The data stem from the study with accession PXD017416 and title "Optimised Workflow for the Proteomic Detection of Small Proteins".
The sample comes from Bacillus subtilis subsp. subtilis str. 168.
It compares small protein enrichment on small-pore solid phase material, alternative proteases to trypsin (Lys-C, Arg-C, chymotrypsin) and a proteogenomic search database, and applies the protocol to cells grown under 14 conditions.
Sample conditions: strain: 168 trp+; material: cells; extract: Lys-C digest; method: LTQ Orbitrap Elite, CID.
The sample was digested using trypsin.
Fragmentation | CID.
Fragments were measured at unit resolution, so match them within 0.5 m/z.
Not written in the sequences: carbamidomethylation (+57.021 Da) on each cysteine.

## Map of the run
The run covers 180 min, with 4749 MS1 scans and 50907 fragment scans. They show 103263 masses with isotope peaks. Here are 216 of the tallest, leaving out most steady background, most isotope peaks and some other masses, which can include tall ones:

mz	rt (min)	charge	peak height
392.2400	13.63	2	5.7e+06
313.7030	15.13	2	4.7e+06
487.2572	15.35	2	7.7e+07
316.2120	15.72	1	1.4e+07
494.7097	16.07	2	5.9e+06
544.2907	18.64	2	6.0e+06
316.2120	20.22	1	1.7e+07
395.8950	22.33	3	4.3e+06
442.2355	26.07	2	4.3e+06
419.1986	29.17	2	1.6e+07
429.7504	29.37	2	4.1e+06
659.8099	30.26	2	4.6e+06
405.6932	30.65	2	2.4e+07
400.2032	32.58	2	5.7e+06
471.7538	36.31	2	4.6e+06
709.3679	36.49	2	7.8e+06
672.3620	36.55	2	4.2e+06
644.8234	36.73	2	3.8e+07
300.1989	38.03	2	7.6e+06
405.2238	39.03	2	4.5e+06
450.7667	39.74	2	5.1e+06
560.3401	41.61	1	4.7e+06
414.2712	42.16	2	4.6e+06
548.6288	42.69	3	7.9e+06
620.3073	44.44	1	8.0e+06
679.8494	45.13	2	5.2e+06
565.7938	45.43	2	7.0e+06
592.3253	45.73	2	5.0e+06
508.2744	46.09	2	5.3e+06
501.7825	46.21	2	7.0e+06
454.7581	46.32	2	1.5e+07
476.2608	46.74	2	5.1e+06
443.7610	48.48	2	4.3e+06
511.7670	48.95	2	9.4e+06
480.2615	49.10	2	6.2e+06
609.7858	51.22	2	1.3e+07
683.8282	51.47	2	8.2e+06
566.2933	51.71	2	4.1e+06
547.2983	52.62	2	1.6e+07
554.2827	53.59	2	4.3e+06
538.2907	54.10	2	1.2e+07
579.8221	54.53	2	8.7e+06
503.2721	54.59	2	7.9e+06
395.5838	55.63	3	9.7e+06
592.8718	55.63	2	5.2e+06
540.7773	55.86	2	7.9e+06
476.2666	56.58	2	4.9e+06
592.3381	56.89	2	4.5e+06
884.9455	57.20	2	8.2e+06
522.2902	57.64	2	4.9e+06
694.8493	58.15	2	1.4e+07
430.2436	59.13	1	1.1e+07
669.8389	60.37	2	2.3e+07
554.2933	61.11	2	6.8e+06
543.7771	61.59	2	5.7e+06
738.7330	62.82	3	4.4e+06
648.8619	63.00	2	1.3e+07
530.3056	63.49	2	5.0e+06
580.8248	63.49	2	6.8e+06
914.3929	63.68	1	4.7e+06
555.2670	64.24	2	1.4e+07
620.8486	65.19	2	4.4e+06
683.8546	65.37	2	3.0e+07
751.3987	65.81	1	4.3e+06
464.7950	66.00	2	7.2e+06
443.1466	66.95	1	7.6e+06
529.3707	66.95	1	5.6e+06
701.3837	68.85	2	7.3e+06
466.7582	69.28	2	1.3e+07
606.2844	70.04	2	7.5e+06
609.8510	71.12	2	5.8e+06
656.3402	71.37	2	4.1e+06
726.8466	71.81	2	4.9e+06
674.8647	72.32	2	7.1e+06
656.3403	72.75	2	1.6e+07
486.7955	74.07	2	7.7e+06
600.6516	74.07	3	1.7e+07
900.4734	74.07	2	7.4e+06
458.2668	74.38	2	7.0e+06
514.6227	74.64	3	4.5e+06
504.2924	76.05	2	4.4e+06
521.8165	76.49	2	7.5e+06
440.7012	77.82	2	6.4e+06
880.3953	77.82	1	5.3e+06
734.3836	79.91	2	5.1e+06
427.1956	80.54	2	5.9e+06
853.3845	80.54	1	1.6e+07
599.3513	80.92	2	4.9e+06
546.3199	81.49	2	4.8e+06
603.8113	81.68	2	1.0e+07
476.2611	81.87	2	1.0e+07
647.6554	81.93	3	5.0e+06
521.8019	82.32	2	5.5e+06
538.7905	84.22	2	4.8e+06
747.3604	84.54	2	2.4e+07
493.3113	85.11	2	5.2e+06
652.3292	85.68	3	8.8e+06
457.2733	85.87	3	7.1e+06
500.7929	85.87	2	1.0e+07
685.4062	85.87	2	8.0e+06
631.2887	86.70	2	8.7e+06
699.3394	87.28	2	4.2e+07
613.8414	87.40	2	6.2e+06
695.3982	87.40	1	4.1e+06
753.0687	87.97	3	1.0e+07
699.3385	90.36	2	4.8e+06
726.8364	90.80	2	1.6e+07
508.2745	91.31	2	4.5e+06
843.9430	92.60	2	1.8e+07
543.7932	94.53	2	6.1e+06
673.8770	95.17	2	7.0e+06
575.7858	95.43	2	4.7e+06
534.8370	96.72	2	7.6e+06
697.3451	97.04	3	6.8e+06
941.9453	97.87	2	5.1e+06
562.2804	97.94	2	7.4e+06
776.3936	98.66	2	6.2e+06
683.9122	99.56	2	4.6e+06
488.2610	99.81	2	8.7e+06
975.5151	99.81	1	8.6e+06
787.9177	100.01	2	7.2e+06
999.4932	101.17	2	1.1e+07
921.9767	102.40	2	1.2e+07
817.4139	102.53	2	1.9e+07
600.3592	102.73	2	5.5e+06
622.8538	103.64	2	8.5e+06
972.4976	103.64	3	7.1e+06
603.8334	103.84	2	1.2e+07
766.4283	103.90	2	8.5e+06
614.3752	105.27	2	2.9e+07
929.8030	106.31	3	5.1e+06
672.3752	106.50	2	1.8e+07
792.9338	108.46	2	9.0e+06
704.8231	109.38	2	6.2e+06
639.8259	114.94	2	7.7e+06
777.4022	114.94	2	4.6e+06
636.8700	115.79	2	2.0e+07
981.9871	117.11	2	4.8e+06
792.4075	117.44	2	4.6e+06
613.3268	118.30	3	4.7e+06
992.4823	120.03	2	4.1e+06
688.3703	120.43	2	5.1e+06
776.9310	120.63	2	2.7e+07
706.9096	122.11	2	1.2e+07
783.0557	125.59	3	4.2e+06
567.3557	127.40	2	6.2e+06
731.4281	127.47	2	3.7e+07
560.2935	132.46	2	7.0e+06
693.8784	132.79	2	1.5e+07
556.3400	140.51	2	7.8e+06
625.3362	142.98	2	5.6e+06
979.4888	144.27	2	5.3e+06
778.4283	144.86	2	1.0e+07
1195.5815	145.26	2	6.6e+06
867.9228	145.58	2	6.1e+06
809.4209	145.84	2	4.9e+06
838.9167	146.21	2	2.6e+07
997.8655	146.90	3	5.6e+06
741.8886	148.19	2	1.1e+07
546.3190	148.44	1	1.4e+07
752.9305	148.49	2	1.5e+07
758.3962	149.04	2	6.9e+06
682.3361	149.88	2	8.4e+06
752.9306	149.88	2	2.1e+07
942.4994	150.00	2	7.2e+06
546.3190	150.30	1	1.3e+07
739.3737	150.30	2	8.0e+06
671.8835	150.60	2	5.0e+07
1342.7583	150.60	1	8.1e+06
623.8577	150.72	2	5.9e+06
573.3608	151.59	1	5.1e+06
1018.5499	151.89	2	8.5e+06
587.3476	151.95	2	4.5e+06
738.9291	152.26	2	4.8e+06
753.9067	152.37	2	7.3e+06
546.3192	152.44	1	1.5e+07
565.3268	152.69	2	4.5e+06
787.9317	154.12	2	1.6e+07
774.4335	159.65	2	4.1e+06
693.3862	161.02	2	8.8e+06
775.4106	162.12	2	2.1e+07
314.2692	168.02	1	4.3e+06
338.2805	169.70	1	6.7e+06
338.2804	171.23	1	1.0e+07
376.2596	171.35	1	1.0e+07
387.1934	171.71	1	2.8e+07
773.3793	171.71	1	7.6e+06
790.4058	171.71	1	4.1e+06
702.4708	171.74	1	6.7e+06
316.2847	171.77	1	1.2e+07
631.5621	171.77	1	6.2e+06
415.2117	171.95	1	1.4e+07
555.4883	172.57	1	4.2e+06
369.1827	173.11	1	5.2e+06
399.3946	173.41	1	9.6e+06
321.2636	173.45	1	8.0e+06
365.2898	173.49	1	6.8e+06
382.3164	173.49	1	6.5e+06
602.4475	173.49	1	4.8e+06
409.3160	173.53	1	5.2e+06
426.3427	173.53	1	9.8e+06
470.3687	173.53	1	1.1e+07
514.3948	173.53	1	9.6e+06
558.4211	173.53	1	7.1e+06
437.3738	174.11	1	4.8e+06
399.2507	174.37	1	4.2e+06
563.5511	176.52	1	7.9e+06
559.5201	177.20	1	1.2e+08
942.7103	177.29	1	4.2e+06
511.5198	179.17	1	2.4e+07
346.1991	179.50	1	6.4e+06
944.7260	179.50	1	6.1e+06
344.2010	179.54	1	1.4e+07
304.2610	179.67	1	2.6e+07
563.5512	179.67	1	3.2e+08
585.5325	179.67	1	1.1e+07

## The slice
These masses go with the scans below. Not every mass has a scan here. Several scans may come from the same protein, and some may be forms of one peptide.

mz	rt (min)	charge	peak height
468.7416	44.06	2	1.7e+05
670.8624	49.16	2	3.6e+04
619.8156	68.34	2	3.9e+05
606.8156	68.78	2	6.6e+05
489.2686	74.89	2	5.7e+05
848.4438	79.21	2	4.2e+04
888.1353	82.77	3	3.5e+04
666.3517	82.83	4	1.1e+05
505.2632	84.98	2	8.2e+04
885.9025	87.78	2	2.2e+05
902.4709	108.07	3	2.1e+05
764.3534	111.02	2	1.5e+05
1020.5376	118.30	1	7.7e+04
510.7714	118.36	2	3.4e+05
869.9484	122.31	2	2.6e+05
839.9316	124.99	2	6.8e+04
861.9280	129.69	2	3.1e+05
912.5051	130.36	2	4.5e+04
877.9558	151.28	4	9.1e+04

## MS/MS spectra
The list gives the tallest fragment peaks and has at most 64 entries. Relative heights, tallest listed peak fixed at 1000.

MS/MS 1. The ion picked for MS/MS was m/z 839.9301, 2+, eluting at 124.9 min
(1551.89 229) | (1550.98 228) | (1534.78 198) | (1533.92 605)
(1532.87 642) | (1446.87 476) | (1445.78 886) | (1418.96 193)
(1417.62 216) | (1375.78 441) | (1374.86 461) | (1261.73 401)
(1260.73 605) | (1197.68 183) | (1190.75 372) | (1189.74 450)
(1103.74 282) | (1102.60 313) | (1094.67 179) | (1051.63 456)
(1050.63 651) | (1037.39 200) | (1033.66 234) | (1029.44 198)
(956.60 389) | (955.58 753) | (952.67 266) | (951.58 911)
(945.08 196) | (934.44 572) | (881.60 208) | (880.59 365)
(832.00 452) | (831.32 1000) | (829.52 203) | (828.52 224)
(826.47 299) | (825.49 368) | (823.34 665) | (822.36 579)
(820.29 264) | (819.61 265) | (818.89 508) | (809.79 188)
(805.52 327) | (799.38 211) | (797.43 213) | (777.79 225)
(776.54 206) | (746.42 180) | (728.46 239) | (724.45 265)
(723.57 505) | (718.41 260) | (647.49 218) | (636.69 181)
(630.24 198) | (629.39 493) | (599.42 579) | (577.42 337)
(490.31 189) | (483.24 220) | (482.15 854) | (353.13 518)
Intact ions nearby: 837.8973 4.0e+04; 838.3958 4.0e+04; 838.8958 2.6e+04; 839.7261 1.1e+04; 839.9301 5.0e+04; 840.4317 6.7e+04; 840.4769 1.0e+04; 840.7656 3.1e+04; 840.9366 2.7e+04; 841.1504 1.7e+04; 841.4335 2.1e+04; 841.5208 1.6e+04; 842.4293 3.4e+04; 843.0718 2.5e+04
Matches:
1. [Gln->pyro-Glu]-QLQEFVARFSANASK, 0.99
Source protein: Uncharacterized ABC transporter ATP-binding protein YkpA (ykpA, O31716)
Assigned peaks:
- 831.32: precursor-H2O++
- 951.58: y9+
- 1445.78: b13+
- 482.15: b4+
- 955.58: b8+
- 1050.63: y10+
- 1532.87: b14+
- 1260.73: b11+
- 1533.92: b14+ 13C
- 599.42: y11++
- 353.13: b3+
- 723.57: b13++
- 629.39: b5+
- 1446.87: b13+ 13C
- 1374.86: b12+
- 1051.63: y10+ 13C
- 1189.74: b10+
- 1375.78: b12+ 13C
- 1261.73: b11+ 13C
- 956.60: b8+ 13C
- 1190.75: b10+ 13C
- 880.59: y8+
- 577.42: y6+
- 1102.60: b9+
- 952.67: y9+ 13C
- 724.45: y7+
- 728.46: b6+
- 1033.66: y10-NH3+
- 483.24: b4+ 13C
- 799.38: b7+
- 881.60: y8+ 13C
- 630.24: b5+ 13C
- 490.31: y5+
- 1197.68: y11+

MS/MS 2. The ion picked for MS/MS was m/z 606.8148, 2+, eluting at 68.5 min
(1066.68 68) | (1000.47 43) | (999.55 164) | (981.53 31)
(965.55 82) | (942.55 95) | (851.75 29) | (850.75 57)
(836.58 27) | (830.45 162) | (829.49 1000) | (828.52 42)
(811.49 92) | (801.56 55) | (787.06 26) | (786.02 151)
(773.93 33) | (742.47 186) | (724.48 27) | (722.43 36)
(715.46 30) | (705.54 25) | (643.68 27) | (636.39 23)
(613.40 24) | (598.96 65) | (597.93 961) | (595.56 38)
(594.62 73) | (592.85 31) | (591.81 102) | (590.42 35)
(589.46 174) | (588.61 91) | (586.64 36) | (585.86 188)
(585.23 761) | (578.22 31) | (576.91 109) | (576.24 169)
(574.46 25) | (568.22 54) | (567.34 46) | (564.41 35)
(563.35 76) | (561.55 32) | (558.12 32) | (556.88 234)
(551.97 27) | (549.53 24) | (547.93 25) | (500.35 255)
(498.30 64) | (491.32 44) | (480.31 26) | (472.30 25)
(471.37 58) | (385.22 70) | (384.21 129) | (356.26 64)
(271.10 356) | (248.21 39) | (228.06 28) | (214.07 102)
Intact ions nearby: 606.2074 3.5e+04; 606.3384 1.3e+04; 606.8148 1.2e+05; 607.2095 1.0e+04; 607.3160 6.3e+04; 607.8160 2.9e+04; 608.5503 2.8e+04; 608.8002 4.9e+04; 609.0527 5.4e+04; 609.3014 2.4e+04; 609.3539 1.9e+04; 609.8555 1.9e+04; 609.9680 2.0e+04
Matches:
1. [Carbamyl]-GLGISEDLHTK, 0.90
Source protein: Uncharacterized ABC transporter ATP-binding protein YkpA (ykpA, O31716)
Assigned peaks:
- 829.49: y7+
- 597.93: precursor-H2O++
- 271.10: b3+
- 500.35: y9++
- 556.88: y10++
- 742.47: y6+
- 999.55: y9+
- 830.45: y7+ 13C
- 384.21: b4+
- 214.07: b2+
- 942.55: y8+
- 811.49: y7-H2O+
- 965.55: b9+
- 385.22: y3+
- 1066.68: b10+
- 356.26: a4+
- 498.30: y4+
- 471.37: b5+
- 1000.47: y9+ 13C
- 828.52: b8+
- 248.21: y2+
- 981.53: y9-H2O+
- 715.46: b7+
- 724.48: y6-H2O+
- 480.31: y4-H2O+
- 472.30: b5+ 13C
- 613.40: y5+

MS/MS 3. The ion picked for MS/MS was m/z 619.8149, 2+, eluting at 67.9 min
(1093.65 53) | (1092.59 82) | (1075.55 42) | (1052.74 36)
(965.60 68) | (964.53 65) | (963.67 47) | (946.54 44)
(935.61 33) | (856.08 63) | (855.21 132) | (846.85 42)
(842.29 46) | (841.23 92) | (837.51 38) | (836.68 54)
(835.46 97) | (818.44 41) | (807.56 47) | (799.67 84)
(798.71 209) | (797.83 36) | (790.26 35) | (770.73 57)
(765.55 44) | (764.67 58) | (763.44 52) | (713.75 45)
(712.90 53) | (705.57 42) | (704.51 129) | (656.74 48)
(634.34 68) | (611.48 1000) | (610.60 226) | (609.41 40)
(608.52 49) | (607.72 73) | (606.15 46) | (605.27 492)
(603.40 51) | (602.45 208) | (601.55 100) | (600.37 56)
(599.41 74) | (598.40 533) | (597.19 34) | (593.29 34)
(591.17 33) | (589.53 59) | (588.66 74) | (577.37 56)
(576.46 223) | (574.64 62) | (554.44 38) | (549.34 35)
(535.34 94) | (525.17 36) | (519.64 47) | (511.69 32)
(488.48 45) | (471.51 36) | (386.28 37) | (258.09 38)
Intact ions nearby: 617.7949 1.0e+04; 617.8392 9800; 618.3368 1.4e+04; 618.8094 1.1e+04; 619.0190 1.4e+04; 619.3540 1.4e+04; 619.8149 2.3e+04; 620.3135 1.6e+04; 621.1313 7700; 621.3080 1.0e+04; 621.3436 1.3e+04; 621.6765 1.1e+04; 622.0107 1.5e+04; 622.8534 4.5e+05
Matches:
1. [Carbamyl]-RLYEVMQEK, 0.75
2. something unlisted, 0.25
Source protein: Uncharacterized ABC transporter ATP-binding protein YkpA (ykpA, O31716), if the peptide is right
Assigned peaks:
- 605.27: b4+
- 610.60: precursor-H2O++
- 704.51: b5+
- 835.46: b6+
- 535.34: y4+
- 1092.59: b8+
- 634.34: y5+
- 1093.65: b8+ 13C
- 763.44: y6+
- 963.67: b7+
- 606.15: b4+ 13C
- 946.54: b7-NH3+
- 705.57: b5+ 13C
- 1075.55: b8-NH3+
- 818.44: b6-NH3+
- 386.28: y3-H2O+

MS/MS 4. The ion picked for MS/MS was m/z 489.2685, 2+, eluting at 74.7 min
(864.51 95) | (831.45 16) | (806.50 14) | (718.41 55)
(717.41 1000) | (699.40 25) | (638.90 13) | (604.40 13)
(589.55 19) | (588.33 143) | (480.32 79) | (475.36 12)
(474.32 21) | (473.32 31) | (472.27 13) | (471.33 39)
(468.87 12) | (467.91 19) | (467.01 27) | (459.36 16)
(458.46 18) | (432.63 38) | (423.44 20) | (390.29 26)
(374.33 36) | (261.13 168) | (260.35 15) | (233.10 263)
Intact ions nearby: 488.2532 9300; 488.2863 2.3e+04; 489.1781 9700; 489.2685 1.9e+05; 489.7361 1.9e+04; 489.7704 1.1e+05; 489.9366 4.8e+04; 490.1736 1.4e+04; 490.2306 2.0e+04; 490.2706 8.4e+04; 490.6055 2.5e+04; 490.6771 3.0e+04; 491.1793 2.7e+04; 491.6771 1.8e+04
Matches:
1. LFEDVNIK, 0.99
Source protein: Uncharacterized ABC transporter ATP-binding protein YkpA (ykpA, O31716)
Assigned peaks:
- 717.41: y6+
- 233.10: a2+
- 261.13: b2+
- 588.33: y5+
- 864.51: y7+
- 480.32: precursor-H2O++
- 718.41: b6+
- 432.63: y7++
- 374.33: y3+
- 473.32: y4+
- 390.29: b3+
- 699.40: y6-H2O+
- 831.45: b7+

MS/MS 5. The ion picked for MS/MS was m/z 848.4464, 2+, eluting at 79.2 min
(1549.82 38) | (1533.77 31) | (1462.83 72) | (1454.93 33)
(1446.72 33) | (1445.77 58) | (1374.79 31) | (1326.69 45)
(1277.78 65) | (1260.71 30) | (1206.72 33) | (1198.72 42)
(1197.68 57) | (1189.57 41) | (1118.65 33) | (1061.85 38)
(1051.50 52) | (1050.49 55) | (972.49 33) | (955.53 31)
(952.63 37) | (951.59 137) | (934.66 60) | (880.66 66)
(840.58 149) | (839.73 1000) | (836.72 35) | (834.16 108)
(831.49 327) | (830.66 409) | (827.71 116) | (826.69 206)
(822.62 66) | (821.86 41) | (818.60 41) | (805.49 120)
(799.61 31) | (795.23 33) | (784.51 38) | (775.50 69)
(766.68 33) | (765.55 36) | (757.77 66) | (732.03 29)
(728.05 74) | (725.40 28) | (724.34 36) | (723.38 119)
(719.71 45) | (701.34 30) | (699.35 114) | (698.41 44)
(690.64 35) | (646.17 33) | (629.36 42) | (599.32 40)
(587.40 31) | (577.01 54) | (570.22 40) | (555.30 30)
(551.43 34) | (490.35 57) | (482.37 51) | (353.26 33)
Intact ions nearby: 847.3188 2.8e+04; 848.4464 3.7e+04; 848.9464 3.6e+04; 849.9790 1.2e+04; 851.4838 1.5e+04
Relative to scan 1, this peptide measures about 17.03 Da heavier. The peaks in common include scan 1's y5+, y8+, y9+ and y11+. Moved by the same mass: that scan's b8+ to 972.49, b10+ to 1206.72, b11+ to 1277.78, b13+ to 1462.83, b14+ to 1549.82.
Matches:
1. QLQEFVARFSANASK, 0.99
Source protein: Uncharacterized ABC transporter ATP-binding protein YkpA (ykpA, O31716)
Assigned peaks:
- 839.73: precursor-H2O++
- 951.59: y9+
- 728.05: y13++
- 1462.83: b13+
- 880.66: y8+
- 1277.78: b11+
- 1445.77: b13-NH3+
- 490.35: y5+
- 1197.68: y11+
- 482.37: b4-NH3+
- 1326.69: y12+
- 1198.72: y11+ 13C
- 629.36: b5-NH3+
- 784.51: y14++
- 1549.82: b14+
- 952.63: y9+ 13C
- 353.26: b3-NH3+
- 972.49: b8+
- 1206.72: b10+
- 1446.72: b13-NH3+ 13C
- 1454.93: y13+
- 1374.79: b12-NH3+
- 955.53: b8-NH3+
- 1260.71: b11-NH3+

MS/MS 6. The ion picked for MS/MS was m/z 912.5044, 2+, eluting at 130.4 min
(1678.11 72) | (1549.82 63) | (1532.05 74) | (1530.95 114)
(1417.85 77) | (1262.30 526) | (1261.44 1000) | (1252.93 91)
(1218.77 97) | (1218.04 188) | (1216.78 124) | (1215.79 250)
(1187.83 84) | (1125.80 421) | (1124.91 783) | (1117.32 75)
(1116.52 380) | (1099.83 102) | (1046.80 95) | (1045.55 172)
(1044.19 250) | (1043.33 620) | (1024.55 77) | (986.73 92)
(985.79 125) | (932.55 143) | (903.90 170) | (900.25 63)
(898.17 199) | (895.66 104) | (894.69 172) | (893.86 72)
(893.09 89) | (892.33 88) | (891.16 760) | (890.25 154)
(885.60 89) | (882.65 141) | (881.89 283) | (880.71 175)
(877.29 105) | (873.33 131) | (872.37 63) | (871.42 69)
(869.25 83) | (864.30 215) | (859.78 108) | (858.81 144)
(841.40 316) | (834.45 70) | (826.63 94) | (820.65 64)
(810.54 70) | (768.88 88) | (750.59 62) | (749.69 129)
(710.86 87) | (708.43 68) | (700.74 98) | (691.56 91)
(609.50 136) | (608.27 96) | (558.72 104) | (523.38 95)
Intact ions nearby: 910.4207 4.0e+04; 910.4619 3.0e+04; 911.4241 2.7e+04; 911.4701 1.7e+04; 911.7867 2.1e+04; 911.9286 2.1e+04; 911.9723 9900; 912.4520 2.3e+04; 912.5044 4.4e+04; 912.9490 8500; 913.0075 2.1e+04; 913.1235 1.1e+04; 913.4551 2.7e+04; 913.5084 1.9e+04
Matches:
1. [Carbamyl]-IAFTGRNELAVTTLFK, 0.50
2. something unlisted, 0.50
Source protein: Uncharacterized ABC transporter ATP-binding protein YkpA (ykpA, O31716), if the peptide is right
Assigned peaks:
- 1116.52: b10+
- 1215.79: b11+
- 1045.55: b9+
- 903.90: precursor-H2O++
- 932.55: b8+
- 609.50: y5+
- 1216.78: b11+ 13C
- 1530.95: b14+
- 523.38: b9++
- 691.56: y6-NH3+
- 1417.85: b13+
- 1532.05: b14+ 13C
- 1678.11: b15+
- 834.45: y15++
- 708.43: y6+

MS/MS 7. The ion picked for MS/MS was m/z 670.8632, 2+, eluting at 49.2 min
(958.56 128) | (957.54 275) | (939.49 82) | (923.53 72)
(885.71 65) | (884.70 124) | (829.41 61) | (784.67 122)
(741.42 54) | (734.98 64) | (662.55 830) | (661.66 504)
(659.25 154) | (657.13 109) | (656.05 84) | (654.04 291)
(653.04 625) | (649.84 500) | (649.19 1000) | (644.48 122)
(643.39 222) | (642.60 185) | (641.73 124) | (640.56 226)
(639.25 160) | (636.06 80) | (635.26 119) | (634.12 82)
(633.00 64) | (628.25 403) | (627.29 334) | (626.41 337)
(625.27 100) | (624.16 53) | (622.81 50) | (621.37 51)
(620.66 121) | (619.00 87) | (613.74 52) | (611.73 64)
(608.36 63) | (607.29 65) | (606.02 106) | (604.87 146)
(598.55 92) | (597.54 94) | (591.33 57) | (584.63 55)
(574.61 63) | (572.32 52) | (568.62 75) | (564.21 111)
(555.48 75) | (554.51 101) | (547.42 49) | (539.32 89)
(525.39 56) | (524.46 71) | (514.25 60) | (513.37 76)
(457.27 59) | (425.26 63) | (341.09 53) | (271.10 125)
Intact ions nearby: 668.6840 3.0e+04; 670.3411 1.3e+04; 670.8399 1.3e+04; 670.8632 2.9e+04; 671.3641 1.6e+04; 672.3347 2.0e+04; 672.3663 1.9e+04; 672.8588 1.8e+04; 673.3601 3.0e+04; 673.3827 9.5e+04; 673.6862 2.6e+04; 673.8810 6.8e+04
Relative to scan 2, the neutral mass is about 128.10 Da heavier. Shared peaks include scan 2's b3+. Shifted by that mass: that scan's y3+ to 513.37 (y4+ here), y4+ to 626.41 (y5+ here), y5+ to 741.42 (y6+ here), y7+ to 957.54 (y8+ here).
Matches:
1. [Carbamyl]-GLGISEDLHTKK, 0.75
2. something unlisted, 0.25
Source protein: Uncharacterized ABC transporter ATP-binding protein YkpA (ykpA, O31716), if the peptide is right
Assigned peaks:
- 661.66: precursor-H2O++
- 626.41: y5+
- 957.54: y8+
- 958.56: y8+ 13C
- 271.10: b3+
- 939.49: y8-H2O+
- 513.37: y4+
- 741.42: y6+
- 572.32: a6+

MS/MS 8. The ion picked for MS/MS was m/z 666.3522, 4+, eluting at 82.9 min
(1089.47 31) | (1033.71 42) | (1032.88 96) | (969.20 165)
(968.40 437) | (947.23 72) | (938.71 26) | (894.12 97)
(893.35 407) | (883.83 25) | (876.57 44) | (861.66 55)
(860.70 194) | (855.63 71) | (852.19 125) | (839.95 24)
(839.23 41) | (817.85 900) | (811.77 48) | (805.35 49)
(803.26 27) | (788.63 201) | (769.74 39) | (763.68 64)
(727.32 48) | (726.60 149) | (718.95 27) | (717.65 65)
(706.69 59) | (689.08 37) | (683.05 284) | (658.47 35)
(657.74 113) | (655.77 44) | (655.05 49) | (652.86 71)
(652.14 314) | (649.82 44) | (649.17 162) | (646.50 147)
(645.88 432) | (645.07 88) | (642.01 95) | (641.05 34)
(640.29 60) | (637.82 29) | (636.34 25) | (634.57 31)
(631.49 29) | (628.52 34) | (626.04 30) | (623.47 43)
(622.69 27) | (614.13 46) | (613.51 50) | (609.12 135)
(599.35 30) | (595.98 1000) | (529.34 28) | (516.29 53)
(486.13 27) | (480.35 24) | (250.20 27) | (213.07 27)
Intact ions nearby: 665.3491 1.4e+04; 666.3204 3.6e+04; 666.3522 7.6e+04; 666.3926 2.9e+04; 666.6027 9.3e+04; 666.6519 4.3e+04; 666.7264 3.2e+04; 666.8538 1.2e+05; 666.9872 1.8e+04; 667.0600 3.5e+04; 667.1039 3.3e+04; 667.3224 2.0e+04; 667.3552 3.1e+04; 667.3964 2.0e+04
Matches:
1. VLSGEIEPQTGDVHMSPGERLAVLK, 0.90
Source protein: Uncharacterized ABC transporter ATP-binding protein YkpA (ykpA, O31716)
Assigned peaks:
- 817.85: y23+++
- 968.40: y18++
- 645.88: y18+++
- 683.05: y19-H2O+++ or y19-NH3+++
- 788.63: y22+++ or b15-H2O++
- 726.60: y20+++
- 1032.88: y19++
- 855.63: y16++
- 599.35: b6+
- 486.13: b5+
- 213.07: b2+
- 718.95: y13++

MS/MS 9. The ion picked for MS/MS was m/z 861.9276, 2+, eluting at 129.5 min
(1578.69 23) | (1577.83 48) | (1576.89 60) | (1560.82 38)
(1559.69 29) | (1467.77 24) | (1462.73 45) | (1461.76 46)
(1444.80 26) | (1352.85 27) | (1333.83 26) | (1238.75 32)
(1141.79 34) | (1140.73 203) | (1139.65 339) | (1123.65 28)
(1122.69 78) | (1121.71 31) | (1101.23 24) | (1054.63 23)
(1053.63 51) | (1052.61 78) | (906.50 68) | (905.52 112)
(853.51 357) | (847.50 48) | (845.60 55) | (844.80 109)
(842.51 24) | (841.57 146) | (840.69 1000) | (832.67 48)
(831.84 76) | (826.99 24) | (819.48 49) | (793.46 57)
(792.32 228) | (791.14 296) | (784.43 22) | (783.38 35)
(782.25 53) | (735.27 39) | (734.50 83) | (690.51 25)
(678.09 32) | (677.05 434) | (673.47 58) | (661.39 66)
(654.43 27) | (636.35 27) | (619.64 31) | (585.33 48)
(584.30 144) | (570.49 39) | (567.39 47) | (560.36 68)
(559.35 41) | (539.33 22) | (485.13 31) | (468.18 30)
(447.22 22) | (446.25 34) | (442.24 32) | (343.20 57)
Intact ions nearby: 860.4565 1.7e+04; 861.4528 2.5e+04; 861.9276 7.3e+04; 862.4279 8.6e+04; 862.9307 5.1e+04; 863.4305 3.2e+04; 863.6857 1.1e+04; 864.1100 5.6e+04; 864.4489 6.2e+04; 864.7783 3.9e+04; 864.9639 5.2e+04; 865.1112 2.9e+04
Matches:
1. [Carbamyl]-VLDNVSFIMNREDK, 0.85
2. something unlisted, 0.15
Source protein: Uncharacterized ABC transporter ATP-binding protein YkpA (ykpA, O31716)
Assigned peaks:
- 677.05: y11++
- 1139.65: y9+
- 791.14: y13++
- 1140.73: y9+ 13C
- 584.30: b5+
- 905.52: y7+
- 734.50: y12++
- 1052.61: y8+
- 906.50: y7+ 13C
- 661.39: y5+
- 1576.89: b13+
- 343.20: a3+
- 1053.63: y8+ 13C
- 585.33: b5+ 13C
- 1577.83: b13+ 13C
- 567.39: b5-NH3+
- 1461.76: b12+
- 1462.73: b12+ 13C
- 570.49: y9++
- 1238.75: y10+
- 468.18: b4-NH3+
- 1559.69: b13-NH3+
- 654.43: b6-NH3+
- 1352.85: y11+
- 1444.80: b12-NH3+
- 1467.77: y12+

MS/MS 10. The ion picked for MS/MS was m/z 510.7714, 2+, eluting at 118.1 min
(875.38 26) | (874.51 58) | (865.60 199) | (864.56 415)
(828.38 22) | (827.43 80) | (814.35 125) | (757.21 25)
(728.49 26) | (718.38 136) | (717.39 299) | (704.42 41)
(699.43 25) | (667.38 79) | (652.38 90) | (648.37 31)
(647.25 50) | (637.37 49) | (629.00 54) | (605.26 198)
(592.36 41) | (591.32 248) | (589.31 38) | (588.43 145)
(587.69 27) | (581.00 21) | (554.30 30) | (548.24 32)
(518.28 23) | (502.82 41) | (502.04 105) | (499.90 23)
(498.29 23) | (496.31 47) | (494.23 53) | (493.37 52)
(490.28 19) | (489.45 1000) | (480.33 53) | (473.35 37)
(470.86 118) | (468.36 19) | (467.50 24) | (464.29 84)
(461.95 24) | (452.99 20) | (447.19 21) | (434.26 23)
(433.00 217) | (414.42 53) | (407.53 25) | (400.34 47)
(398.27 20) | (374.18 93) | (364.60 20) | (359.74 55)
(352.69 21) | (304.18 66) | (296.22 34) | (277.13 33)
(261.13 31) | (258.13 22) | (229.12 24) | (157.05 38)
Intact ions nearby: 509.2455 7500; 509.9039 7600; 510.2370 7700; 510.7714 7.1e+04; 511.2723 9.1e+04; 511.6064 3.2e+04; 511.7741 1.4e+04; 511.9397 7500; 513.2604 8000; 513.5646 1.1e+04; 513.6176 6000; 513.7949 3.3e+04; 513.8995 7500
Against scan 4, this peptide measures about 43.01 Da heavier. Recurring here: scan 4's y3+, y4+, y5+, y6+ and y7+. Moved by the same mass: that scan's b2+ to 304.18, b7+ to 874.51.
Matches:
1. [Carbamyl]-LFEDVNIK, 0.90
Source protein: Uncharacterized ABC transporter ATP-binding protein YkpA (ykpA, O31716)
Assigned peaks:
- 864.56: y7+
- 717.39: y6+
- 433.00: y7++ or b3+
- 865.60: y7+ 13C
- 588.43: y5+
- 718.38: y6+ 13C
- 502.04: precursor-H2O++
- 374.18: y3+
- 304.18: b2+
- 874.51: b7+
- 647.25: b5+
- 589.31: y5+ 13C
- 157.05: b1+
- 473.35: y4+
- 548.24: b4+
- 875.38: b7+ 13C
- 699.43: y6-H2O+

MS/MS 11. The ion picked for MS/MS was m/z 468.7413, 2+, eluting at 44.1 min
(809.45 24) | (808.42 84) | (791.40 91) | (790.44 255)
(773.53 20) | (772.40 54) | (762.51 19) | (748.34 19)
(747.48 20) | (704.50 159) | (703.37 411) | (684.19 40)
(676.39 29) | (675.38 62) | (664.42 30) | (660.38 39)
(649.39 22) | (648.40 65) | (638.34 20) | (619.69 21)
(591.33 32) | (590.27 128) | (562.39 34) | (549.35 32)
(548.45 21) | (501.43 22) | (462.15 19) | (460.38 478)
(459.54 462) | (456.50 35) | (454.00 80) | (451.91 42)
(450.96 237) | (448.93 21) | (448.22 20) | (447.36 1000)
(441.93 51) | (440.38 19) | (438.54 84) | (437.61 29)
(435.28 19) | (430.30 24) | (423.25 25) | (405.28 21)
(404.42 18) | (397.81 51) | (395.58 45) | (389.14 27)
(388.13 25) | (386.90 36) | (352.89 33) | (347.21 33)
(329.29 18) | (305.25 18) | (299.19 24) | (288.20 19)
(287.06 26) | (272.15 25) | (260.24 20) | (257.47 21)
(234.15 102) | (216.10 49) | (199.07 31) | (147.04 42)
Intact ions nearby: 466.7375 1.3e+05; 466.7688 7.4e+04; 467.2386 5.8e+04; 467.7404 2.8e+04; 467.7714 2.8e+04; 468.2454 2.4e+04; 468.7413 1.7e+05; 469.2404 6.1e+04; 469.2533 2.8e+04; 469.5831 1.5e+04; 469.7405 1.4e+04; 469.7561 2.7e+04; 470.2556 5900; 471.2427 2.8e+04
Matches:
1. [Carbamyl]-VRCMLSK, 0.90
Source protein: Uncharacterized ABC transporter ATP-binding protein YkpA (ykpA, O31716)
Assigned peaks:
- 459.54: precursor-H2O++
- 703.37: b5+
- 790.44: b6+
- 704.50: b5+ 13C
- 590.27: b4+
- 234.15: y2+
- 791.40: b6+ 13C
- 675.38: a5+
- 772.40: b6-H2O+
- 147.04: y1+
- 347.21: y3+
- 591.33: b4+ 13C
- 299.19: b2+
- 638.34: y5+
- 773.53: b6-H2O+ 13C

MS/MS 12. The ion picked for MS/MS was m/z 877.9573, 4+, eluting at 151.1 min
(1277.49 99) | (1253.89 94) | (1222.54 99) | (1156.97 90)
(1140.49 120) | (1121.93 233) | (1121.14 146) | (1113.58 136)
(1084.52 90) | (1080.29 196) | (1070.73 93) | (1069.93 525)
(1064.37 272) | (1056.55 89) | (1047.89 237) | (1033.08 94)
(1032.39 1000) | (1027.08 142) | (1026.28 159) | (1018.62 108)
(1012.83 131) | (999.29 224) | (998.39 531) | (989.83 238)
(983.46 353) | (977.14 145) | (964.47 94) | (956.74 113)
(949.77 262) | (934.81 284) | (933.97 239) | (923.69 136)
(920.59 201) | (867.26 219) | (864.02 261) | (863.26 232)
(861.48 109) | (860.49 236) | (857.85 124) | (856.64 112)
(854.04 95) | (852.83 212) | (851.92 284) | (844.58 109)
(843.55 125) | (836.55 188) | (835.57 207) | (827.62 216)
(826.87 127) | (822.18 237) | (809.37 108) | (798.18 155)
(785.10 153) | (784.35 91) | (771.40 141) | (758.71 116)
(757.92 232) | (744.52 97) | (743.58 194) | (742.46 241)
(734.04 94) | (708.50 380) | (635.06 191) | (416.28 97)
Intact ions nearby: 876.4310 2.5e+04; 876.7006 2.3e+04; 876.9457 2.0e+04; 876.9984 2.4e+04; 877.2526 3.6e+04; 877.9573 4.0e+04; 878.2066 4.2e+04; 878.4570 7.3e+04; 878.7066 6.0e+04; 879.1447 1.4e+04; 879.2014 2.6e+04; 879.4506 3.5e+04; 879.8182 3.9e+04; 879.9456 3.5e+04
Matches:
1. [Carbamyl]-GAMLFTSHDHQFVQTIANRIIEITPNGIVDK, 0.55
2. something unlisted, 0.45
Source protein: Uncharacterized ABC transporter ATP-binding protein YkpA (ykpA, O31716), if the peptide is right
Assigned peaks:
- 998.39: y18++
- 1069.93: y28+++
- 708.50: b12++
- 742.46: y7+
- 933.97: y17++
- 1047.89: y19++
- 757.92: b13++
- 635.06: b11++
- 1121.14: y20++
- 843.55: y8+
- 1140.49: b10+
- 956.74: y9+
- 416.28: b4+
- 964.47: b17++
- 1253.89: y22++

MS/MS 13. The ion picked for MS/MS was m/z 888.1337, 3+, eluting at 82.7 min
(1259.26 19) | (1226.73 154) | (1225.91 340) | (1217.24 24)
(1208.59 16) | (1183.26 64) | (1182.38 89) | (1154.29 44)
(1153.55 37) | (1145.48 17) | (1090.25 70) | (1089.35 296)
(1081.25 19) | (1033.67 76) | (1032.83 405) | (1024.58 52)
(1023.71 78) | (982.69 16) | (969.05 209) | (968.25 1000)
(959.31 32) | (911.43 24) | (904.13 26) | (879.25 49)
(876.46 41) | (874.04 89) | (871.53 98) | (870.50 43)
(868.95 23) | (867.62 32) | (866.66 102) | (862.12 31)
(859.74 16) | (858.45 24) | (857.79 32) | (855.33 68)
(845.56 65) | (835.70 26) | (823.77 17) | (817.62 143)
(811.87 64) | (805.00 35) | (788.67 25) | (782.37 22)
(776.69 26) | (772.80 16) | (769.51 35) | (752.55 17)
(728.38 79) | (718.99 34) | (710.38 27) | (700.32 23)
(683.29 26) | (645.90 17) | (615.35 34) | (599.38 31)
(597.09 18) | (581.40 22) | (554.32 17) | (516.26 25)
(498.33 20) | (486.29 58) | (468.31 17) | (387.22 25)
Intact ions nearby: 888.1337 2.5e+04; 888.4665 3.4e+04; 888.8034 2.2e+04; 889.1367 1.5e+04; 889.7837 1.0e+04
Same neutral mass as scan 8, at another charge and at about the same time. The peaks in common include that scan's b5+, b6+, y13++, y18++, y19++ and y23+++.
Matches:
1. VLSGEIEPQTGDVHMSPGERLAVLK, 0.90
Source protein: Uncharacterized ABC transporter ATP-binding protein YkpA (ykpA, O31716)
Assigned peaks:
- 968.25: y18++
- 1032.83: y19++
- 1225.91: y23++
- 1089.35: y20++
- 817.62: y23+++
- 1182.38: y22++
- 728.38: b7+
- 486.29: b5+
- 1153.55: y21++
- 805.00: y15++
- 718.99: y13++
- 599.38: b6+
- 776.69: y14++
- 581.40: b6-H2O+

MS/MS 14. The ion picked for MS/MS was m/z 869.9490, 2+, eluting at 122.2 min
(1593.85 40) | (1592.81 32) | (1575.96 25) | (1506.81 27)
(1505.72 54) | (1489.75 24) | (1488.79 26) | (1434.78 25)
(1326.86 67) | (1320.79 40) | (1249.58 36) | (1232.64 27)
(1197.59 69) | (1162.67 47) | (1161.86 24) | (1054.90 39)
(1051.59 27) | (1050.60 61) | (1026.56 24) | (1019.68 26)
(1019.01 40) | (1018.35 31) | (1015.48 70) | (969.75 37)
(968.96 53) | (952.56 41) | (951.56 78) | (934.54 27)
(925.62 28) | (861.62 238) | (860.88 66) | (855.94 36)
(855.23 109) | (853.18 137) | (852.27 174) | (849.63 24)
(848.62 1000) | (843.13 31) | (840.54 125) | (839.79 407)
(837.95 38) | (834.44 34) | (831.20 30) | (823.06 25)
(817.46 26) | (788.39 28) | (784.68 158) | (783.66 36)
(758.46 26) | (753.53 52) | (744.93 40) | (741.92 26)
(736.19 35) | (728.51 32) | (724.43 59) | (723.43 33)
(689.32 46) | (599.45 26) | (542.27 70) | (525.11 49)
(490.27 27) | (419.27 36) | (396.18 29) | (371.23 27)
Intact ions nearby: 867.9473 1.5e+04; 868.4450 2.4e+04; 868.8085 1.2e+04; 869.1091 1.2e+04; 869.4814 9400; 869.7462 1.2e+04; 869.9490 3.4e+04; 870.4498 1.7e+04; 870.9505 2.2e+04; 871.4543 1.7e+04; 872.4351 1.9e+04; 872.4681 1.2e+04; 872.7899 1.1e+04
Relative to scan 5, this peptide measures about 43.01 Da heavier. Shared peaks include scan 5's y5+, y9+, y11+ and y14++. Moved by the same mass: scan 5's b8+ to 1015.48, b10+ to 1249.58, b11+ to 1320.79, b13+ to 1505.72, b14+ to 1592.81.
Matches:
1. [Carbamyl]-QLQEFVARFSANASK, 0.85
2. something unlisted, 0.15
Source protein: Uncharacterized ABC transporter ATP-binding protein YkpA (ykpA, O31716)
Assigned peaks:
- 784.68: y14++
- 951.56: y9+
- 1015.48: b8+
- 542.27: b4+
- 1197.59: y11+
- 1050.60: y10+
- 724.43: y7+
- 1505.72: b13+
- 1162.67: b9+
- 689.32: b5+
- 952.56: y9+ 13C
- 1320.79: b11+
- 1249.58: b10+
- 419.27: y4+
- 1592.81: b14+
- 396.18: b3-NH3+
- 788.39: b6+
- 934.54: y9-NH3+
- 1232.64: b10-NH3+
- 1506.81: b13+ 13C
- 490.27: y5+
- 1051.59: y10+ 13C
- 1488.79: b13-NH3+
- 599.45: y11++
- 1434.78: b12+
- 1489.75: b13-NH3+ 13C

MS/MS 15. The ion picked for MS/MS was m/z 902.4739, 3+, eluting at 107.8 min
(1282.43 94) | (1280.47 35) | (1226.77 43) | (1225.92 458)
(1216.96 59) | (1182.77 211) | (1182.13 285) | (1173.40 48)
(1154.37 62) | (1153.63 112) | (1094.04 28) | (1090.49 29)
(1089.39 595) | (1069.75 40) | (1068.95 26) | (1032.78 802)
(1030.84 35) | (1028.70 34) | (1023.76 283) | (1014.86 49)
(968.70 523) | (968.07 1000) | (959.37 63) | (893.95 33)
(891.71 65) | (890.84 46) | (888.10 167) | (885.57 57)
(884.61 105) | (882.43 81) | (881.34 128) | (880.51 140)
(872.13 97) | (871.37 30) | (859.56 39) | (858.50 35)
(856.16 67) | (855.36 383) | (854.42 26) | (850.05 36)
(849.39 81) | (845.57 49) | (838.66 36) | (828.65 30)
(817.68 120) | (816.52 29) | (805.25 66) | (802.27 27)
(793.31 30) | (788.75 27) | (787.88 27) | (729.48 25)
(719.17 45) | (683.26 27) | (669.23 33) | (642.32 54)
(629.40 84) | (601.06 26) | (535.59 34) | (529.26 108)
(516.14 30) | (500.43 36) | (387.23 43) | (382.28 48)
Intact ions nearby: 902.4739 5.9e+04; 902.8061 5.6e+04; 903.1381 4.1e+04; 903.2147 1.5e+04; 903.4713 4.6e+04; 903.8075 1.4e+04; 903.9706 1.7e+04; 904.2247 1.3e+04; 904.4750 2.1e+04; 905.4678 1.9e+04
Against scan 8, the neutral mass is about 43.02 Da heavier. Recurring here: scan 8's y13++, y18++, y19++ and y23+++. Shifted by that mass: scan 8's b5+ to 529.26, b6+ to 642.32.
Matches:
1. [Carbamyl]-VLSGEIEPQTGDVHMSPGERLAVLK, 0.85
2. something unlisted, 0.15
Source protein: Uncharacterized ABC transporter ATP-binding protein YkpA (ykpA, O31716)
Assigned peaks:
- 968.07: y18++
- 1032.78: y19++
- 1089.39: y20++
- 1225.92: y23++
- 855.36: y16++ or y24+++
- 1182.13: y22++
- 1023.76: y19-H2O++
- 817.68: y23+++
- 1153.63: y21++
- 529.26: b5+
- 1282.43: y24++
- 642.32: b6+
- 382.28: b4-H2O+
- 719.17: y13++
- 1069.75: y10+
- 828.65: y7+

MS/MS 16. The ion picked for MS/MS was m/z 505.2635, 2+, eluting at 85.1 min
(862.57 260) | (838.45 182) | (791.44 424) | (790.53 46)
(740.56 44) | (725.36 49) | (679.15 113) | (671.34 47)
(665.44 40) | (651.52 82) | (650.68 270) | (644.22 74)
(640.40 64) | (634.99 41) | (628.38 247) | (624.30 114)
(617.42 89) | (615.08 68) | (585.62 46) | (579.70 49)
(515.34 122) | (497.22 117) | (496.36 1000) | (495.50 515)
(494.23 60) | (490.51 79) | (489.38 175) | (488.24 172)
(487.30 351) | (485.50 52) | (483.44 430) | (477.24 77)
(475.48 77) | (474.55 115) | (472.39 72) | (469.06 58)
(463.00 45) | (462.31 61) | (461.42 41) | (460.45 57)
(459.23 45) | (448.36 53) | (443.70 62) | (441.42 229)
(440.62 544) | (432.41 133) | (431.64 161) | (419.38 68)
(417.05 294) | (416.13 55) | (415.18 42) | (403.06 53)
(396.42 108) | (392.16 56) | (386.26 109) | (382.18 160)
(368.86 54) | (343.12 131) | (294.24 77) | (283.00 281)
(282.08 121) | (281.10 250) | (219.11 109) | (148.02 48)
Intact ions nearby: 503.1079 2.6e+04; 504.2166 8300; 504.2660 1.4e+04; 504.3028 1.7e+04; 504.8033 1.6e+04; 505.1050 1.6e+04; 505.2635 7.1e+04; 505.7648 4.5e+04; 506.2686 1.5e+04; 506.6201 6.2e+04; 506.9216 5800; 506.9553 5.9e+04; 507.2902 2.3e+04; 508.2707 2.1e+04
Matches:
1. [Carbamyl]-KLTELYAE, 0.70
2. K[Carbamyl]LTELYAE, 0.15
Localization is not certain.
Source protein: Uncharacterized ABC transporter ATP-binding protein YkpA (ykpA, O31716)
Assigned peaks under the best match:
- 496.36: precursor-H2O++
- 791.44: b6+
- 487.30: a4+
- 862.57: b7+
- 628.38: b5+
- 838.45: y7+
- 382.18: y3+
- 515.34: b4+
- 624.30: y5+
- 386.26: b3+
- 219.11: y2+
- 396.42: b6++
- 477.24: y4-H2O+
- 725.36: y6+
- 148.02: y1+

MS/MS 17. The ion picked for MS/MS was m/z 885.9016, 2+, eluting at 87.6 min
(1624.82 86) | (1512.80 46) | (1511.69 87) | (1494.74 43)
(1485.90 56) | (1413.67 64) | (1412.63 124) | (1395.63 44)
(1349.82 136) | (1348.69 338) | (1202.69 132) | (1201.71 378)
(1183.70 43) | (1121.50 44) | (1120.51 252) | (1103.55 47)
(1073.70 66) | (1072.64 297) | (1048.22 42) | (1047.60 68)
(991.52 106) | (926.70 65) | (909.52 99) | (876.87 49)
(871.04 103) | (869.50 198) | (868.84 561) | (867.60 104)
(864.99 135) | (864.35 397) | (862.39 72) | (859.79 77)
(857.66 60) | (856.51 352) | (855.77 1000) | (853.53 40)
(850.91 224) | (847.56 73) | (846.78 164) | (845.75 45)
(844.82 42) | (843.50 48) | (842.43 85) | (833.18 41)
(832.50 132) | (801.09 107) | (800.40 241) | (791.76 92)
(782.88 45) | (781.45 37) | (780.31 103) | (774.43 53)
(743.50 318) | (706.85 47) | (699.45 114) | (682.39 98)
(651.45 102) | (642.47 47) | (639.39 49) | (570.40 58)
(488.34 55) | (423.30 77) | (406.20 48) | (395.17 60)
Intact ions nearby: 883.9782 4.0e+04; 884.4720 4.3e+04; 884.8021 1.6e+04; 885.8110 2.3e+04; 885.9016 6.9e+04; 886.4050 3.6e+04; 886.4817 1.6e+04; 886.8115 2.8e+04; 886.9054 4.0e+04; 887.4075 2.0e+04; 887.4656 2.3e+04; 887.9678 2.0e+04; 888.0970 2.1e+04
Matches:
1. [Carbamyl]-QNHFEYEEYEVLK, 0.75
2. something unlisted, 0.25
Source protein: Uncharacterized ABC transporter ATP-binding protein YkpA (ykpA, O31716), if the peptide is right
Assigned peaks:
- 1201.71: y9+
- 1348.69: y10+
- 743.50: y11++
- 1072.64: y8+
- 1120.51: b8+
- 800.40: y12++
- 1349.82: y10+ 13C
- 1202.69: y9+ 13C
- 1412.63: b10+
- 699.45: b5+
- 991.52: b7+
- 651.45: y5+
- 909.52: y7+
- 682.39: b5-NH3+
- 1511.69: b11+
- 1624.82: b12+
- 423.30: b3+
- 862.39: b6+
- 1073.70: y8+ 13C
- 1413.67: b10+ 13C
- 395.17: a3+
- 570.40: b4+
- 1485.90: y11+
- 488.34: y4+
- 406.20: b3-NH3+
- 706.85: b10++
- 1103.55: b8-NH3+
- 1512.80: b11+ 13C
- 1395.63: b10-NH3+
- 1121.50: b8+ 13C
- 1183.70: y9-H2O+
- 1494.74: b11-NH3+

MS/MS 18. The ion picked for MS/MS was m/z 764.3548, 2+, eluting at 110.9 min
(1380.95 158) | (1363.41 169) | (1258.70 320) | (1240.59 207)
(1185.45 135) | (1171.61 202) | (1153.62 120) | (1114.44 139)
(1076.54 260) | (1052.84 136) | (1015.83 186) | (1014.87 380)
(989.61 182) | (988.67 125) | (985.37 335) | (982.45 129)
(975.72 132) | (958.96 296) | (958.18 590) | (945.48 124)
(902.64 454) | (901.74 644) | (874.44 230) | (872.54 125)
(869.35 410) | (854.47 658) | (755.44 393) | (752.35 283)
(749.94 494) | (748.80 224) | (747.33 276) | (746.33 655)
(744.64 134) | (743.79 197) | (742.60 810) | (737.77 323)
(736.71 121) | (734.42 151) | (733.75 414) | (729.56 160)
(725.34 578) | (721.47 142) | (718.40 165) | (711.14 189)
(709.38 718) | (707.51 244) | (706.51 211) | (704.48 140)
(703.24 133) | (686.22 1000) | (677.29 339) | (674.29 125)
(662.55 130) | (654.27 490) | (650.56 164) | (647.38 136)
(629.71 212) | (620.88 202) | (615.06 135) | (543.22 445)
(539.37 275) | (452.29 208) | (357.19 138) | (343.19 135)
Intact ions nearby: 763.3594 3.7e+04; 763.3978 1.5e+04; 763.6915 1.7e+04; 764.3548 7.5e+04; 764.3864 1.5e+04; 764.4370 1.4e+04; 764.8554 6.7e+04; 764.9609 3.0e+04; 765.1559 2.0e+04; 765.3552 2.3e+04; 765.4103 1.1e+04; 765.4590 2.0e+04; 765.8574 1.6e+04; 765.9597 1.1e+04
Matches:
1. [Carbamyl]-IISGEMEADSGTFK, 0.90
Source protein: Uncharacterized ABC transporter ATP-binding protein YkpA (ykpA, O31716)
Assigned peaks:
- 686.22: y13++
- 854.47: y8+
- 725.34: y7+
- 654.27: y6+
- 543.22: b5+
- 755.44: precursor-H2O++
- 985.37: y9+
- 1258.70: y12+
- 539.37: y5+
- 1076.54: b10+
- 874.44: b8+
- 629.71: y12++
- 452.29: y4+
- 1240.59: y12-H2O+
- 1171.61: y11+
- 989.61: b9+
- 1114.44: y10+
- 357.19: b3+
- 674.29: b6+

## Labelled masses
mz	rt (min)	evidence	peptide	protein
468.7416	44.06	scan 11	[Carbamyl]-VRCMLSK	ykpA
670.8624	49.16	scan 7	[Carbamyl]-GLGISEDLHTKK (uncertain)	ykpA, if the peptide is right
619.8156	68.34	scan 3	[Carbamyl]-RLYEVMQEK (uncertain)	ykpA, if the peptide is right
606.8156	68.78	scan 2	[Carbamyl]-GLGISEDLHTK	ykpA
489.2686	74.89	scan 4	LFEDVNIK	ykpA
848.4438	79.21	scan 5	QLQEFVARFSANASK	ykpA
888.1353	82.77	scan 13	VLSGEIEPQTGDVHMSPGERLAVLK	ykpA
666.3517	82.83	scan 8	VLSGEIEPQTGDVHMSPGERLAVLK	ykpA
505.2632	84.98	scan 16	[Carbamyl]-KLTELYAE (site uncertain)	ykpA
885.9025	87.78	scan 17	[Carbamyl]-QNHFEYEEYEVLK (uncertain)	ykpA, if the peptide is right
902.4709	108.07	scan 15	[Carbamyl]-VLSGEIEPQTGDVHMSPGERLAVLK	ykpA
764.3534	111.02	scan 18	[Carbamyl]-IISGEMEADSGTFK	ykpA
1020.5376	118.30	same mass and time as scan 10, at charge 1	[Carbamyl]-LFEDVNIK	ykpA
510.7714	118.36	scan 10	[Carbamyl]-LFEDVNIK	ykpA
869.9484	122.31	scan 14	[Carbamyl]-QLQEFVARFSANASK	ykpA
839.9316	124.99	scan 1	[Gln->pyro-Glu]-QLQEFVARFSANASK	ykpA
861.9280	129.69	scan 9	[Carbamyl]-VLDNVSFIMNREDK	ykpA
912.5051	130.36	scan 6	[Carbamyl]-IAFTGRNELAVTTLFK (uncertain)	ykpA, if the peptide is right
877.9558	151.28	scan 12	[Carbamyl]-GAMLFTSHDHQFVQTIANRIIEITPNGIVDK (uncertain)	ykpA, if the peptide is right

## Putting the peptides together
- Scans 1, 2, 4, 5, 8, 9, 10, 11, 13, 14, 15, 16 and 18: 8 peptides of Uncharacterized ABC transporter ATP-binding protein YkpA (ykpA, O31716). These scans cover residues 16-23, 46-70, 141-151, 264-278, 334-347, 364-377, 446-452 and 533-540 of its 540 residues. Scans 3, 6, 7, 12 and 17 may belong here too.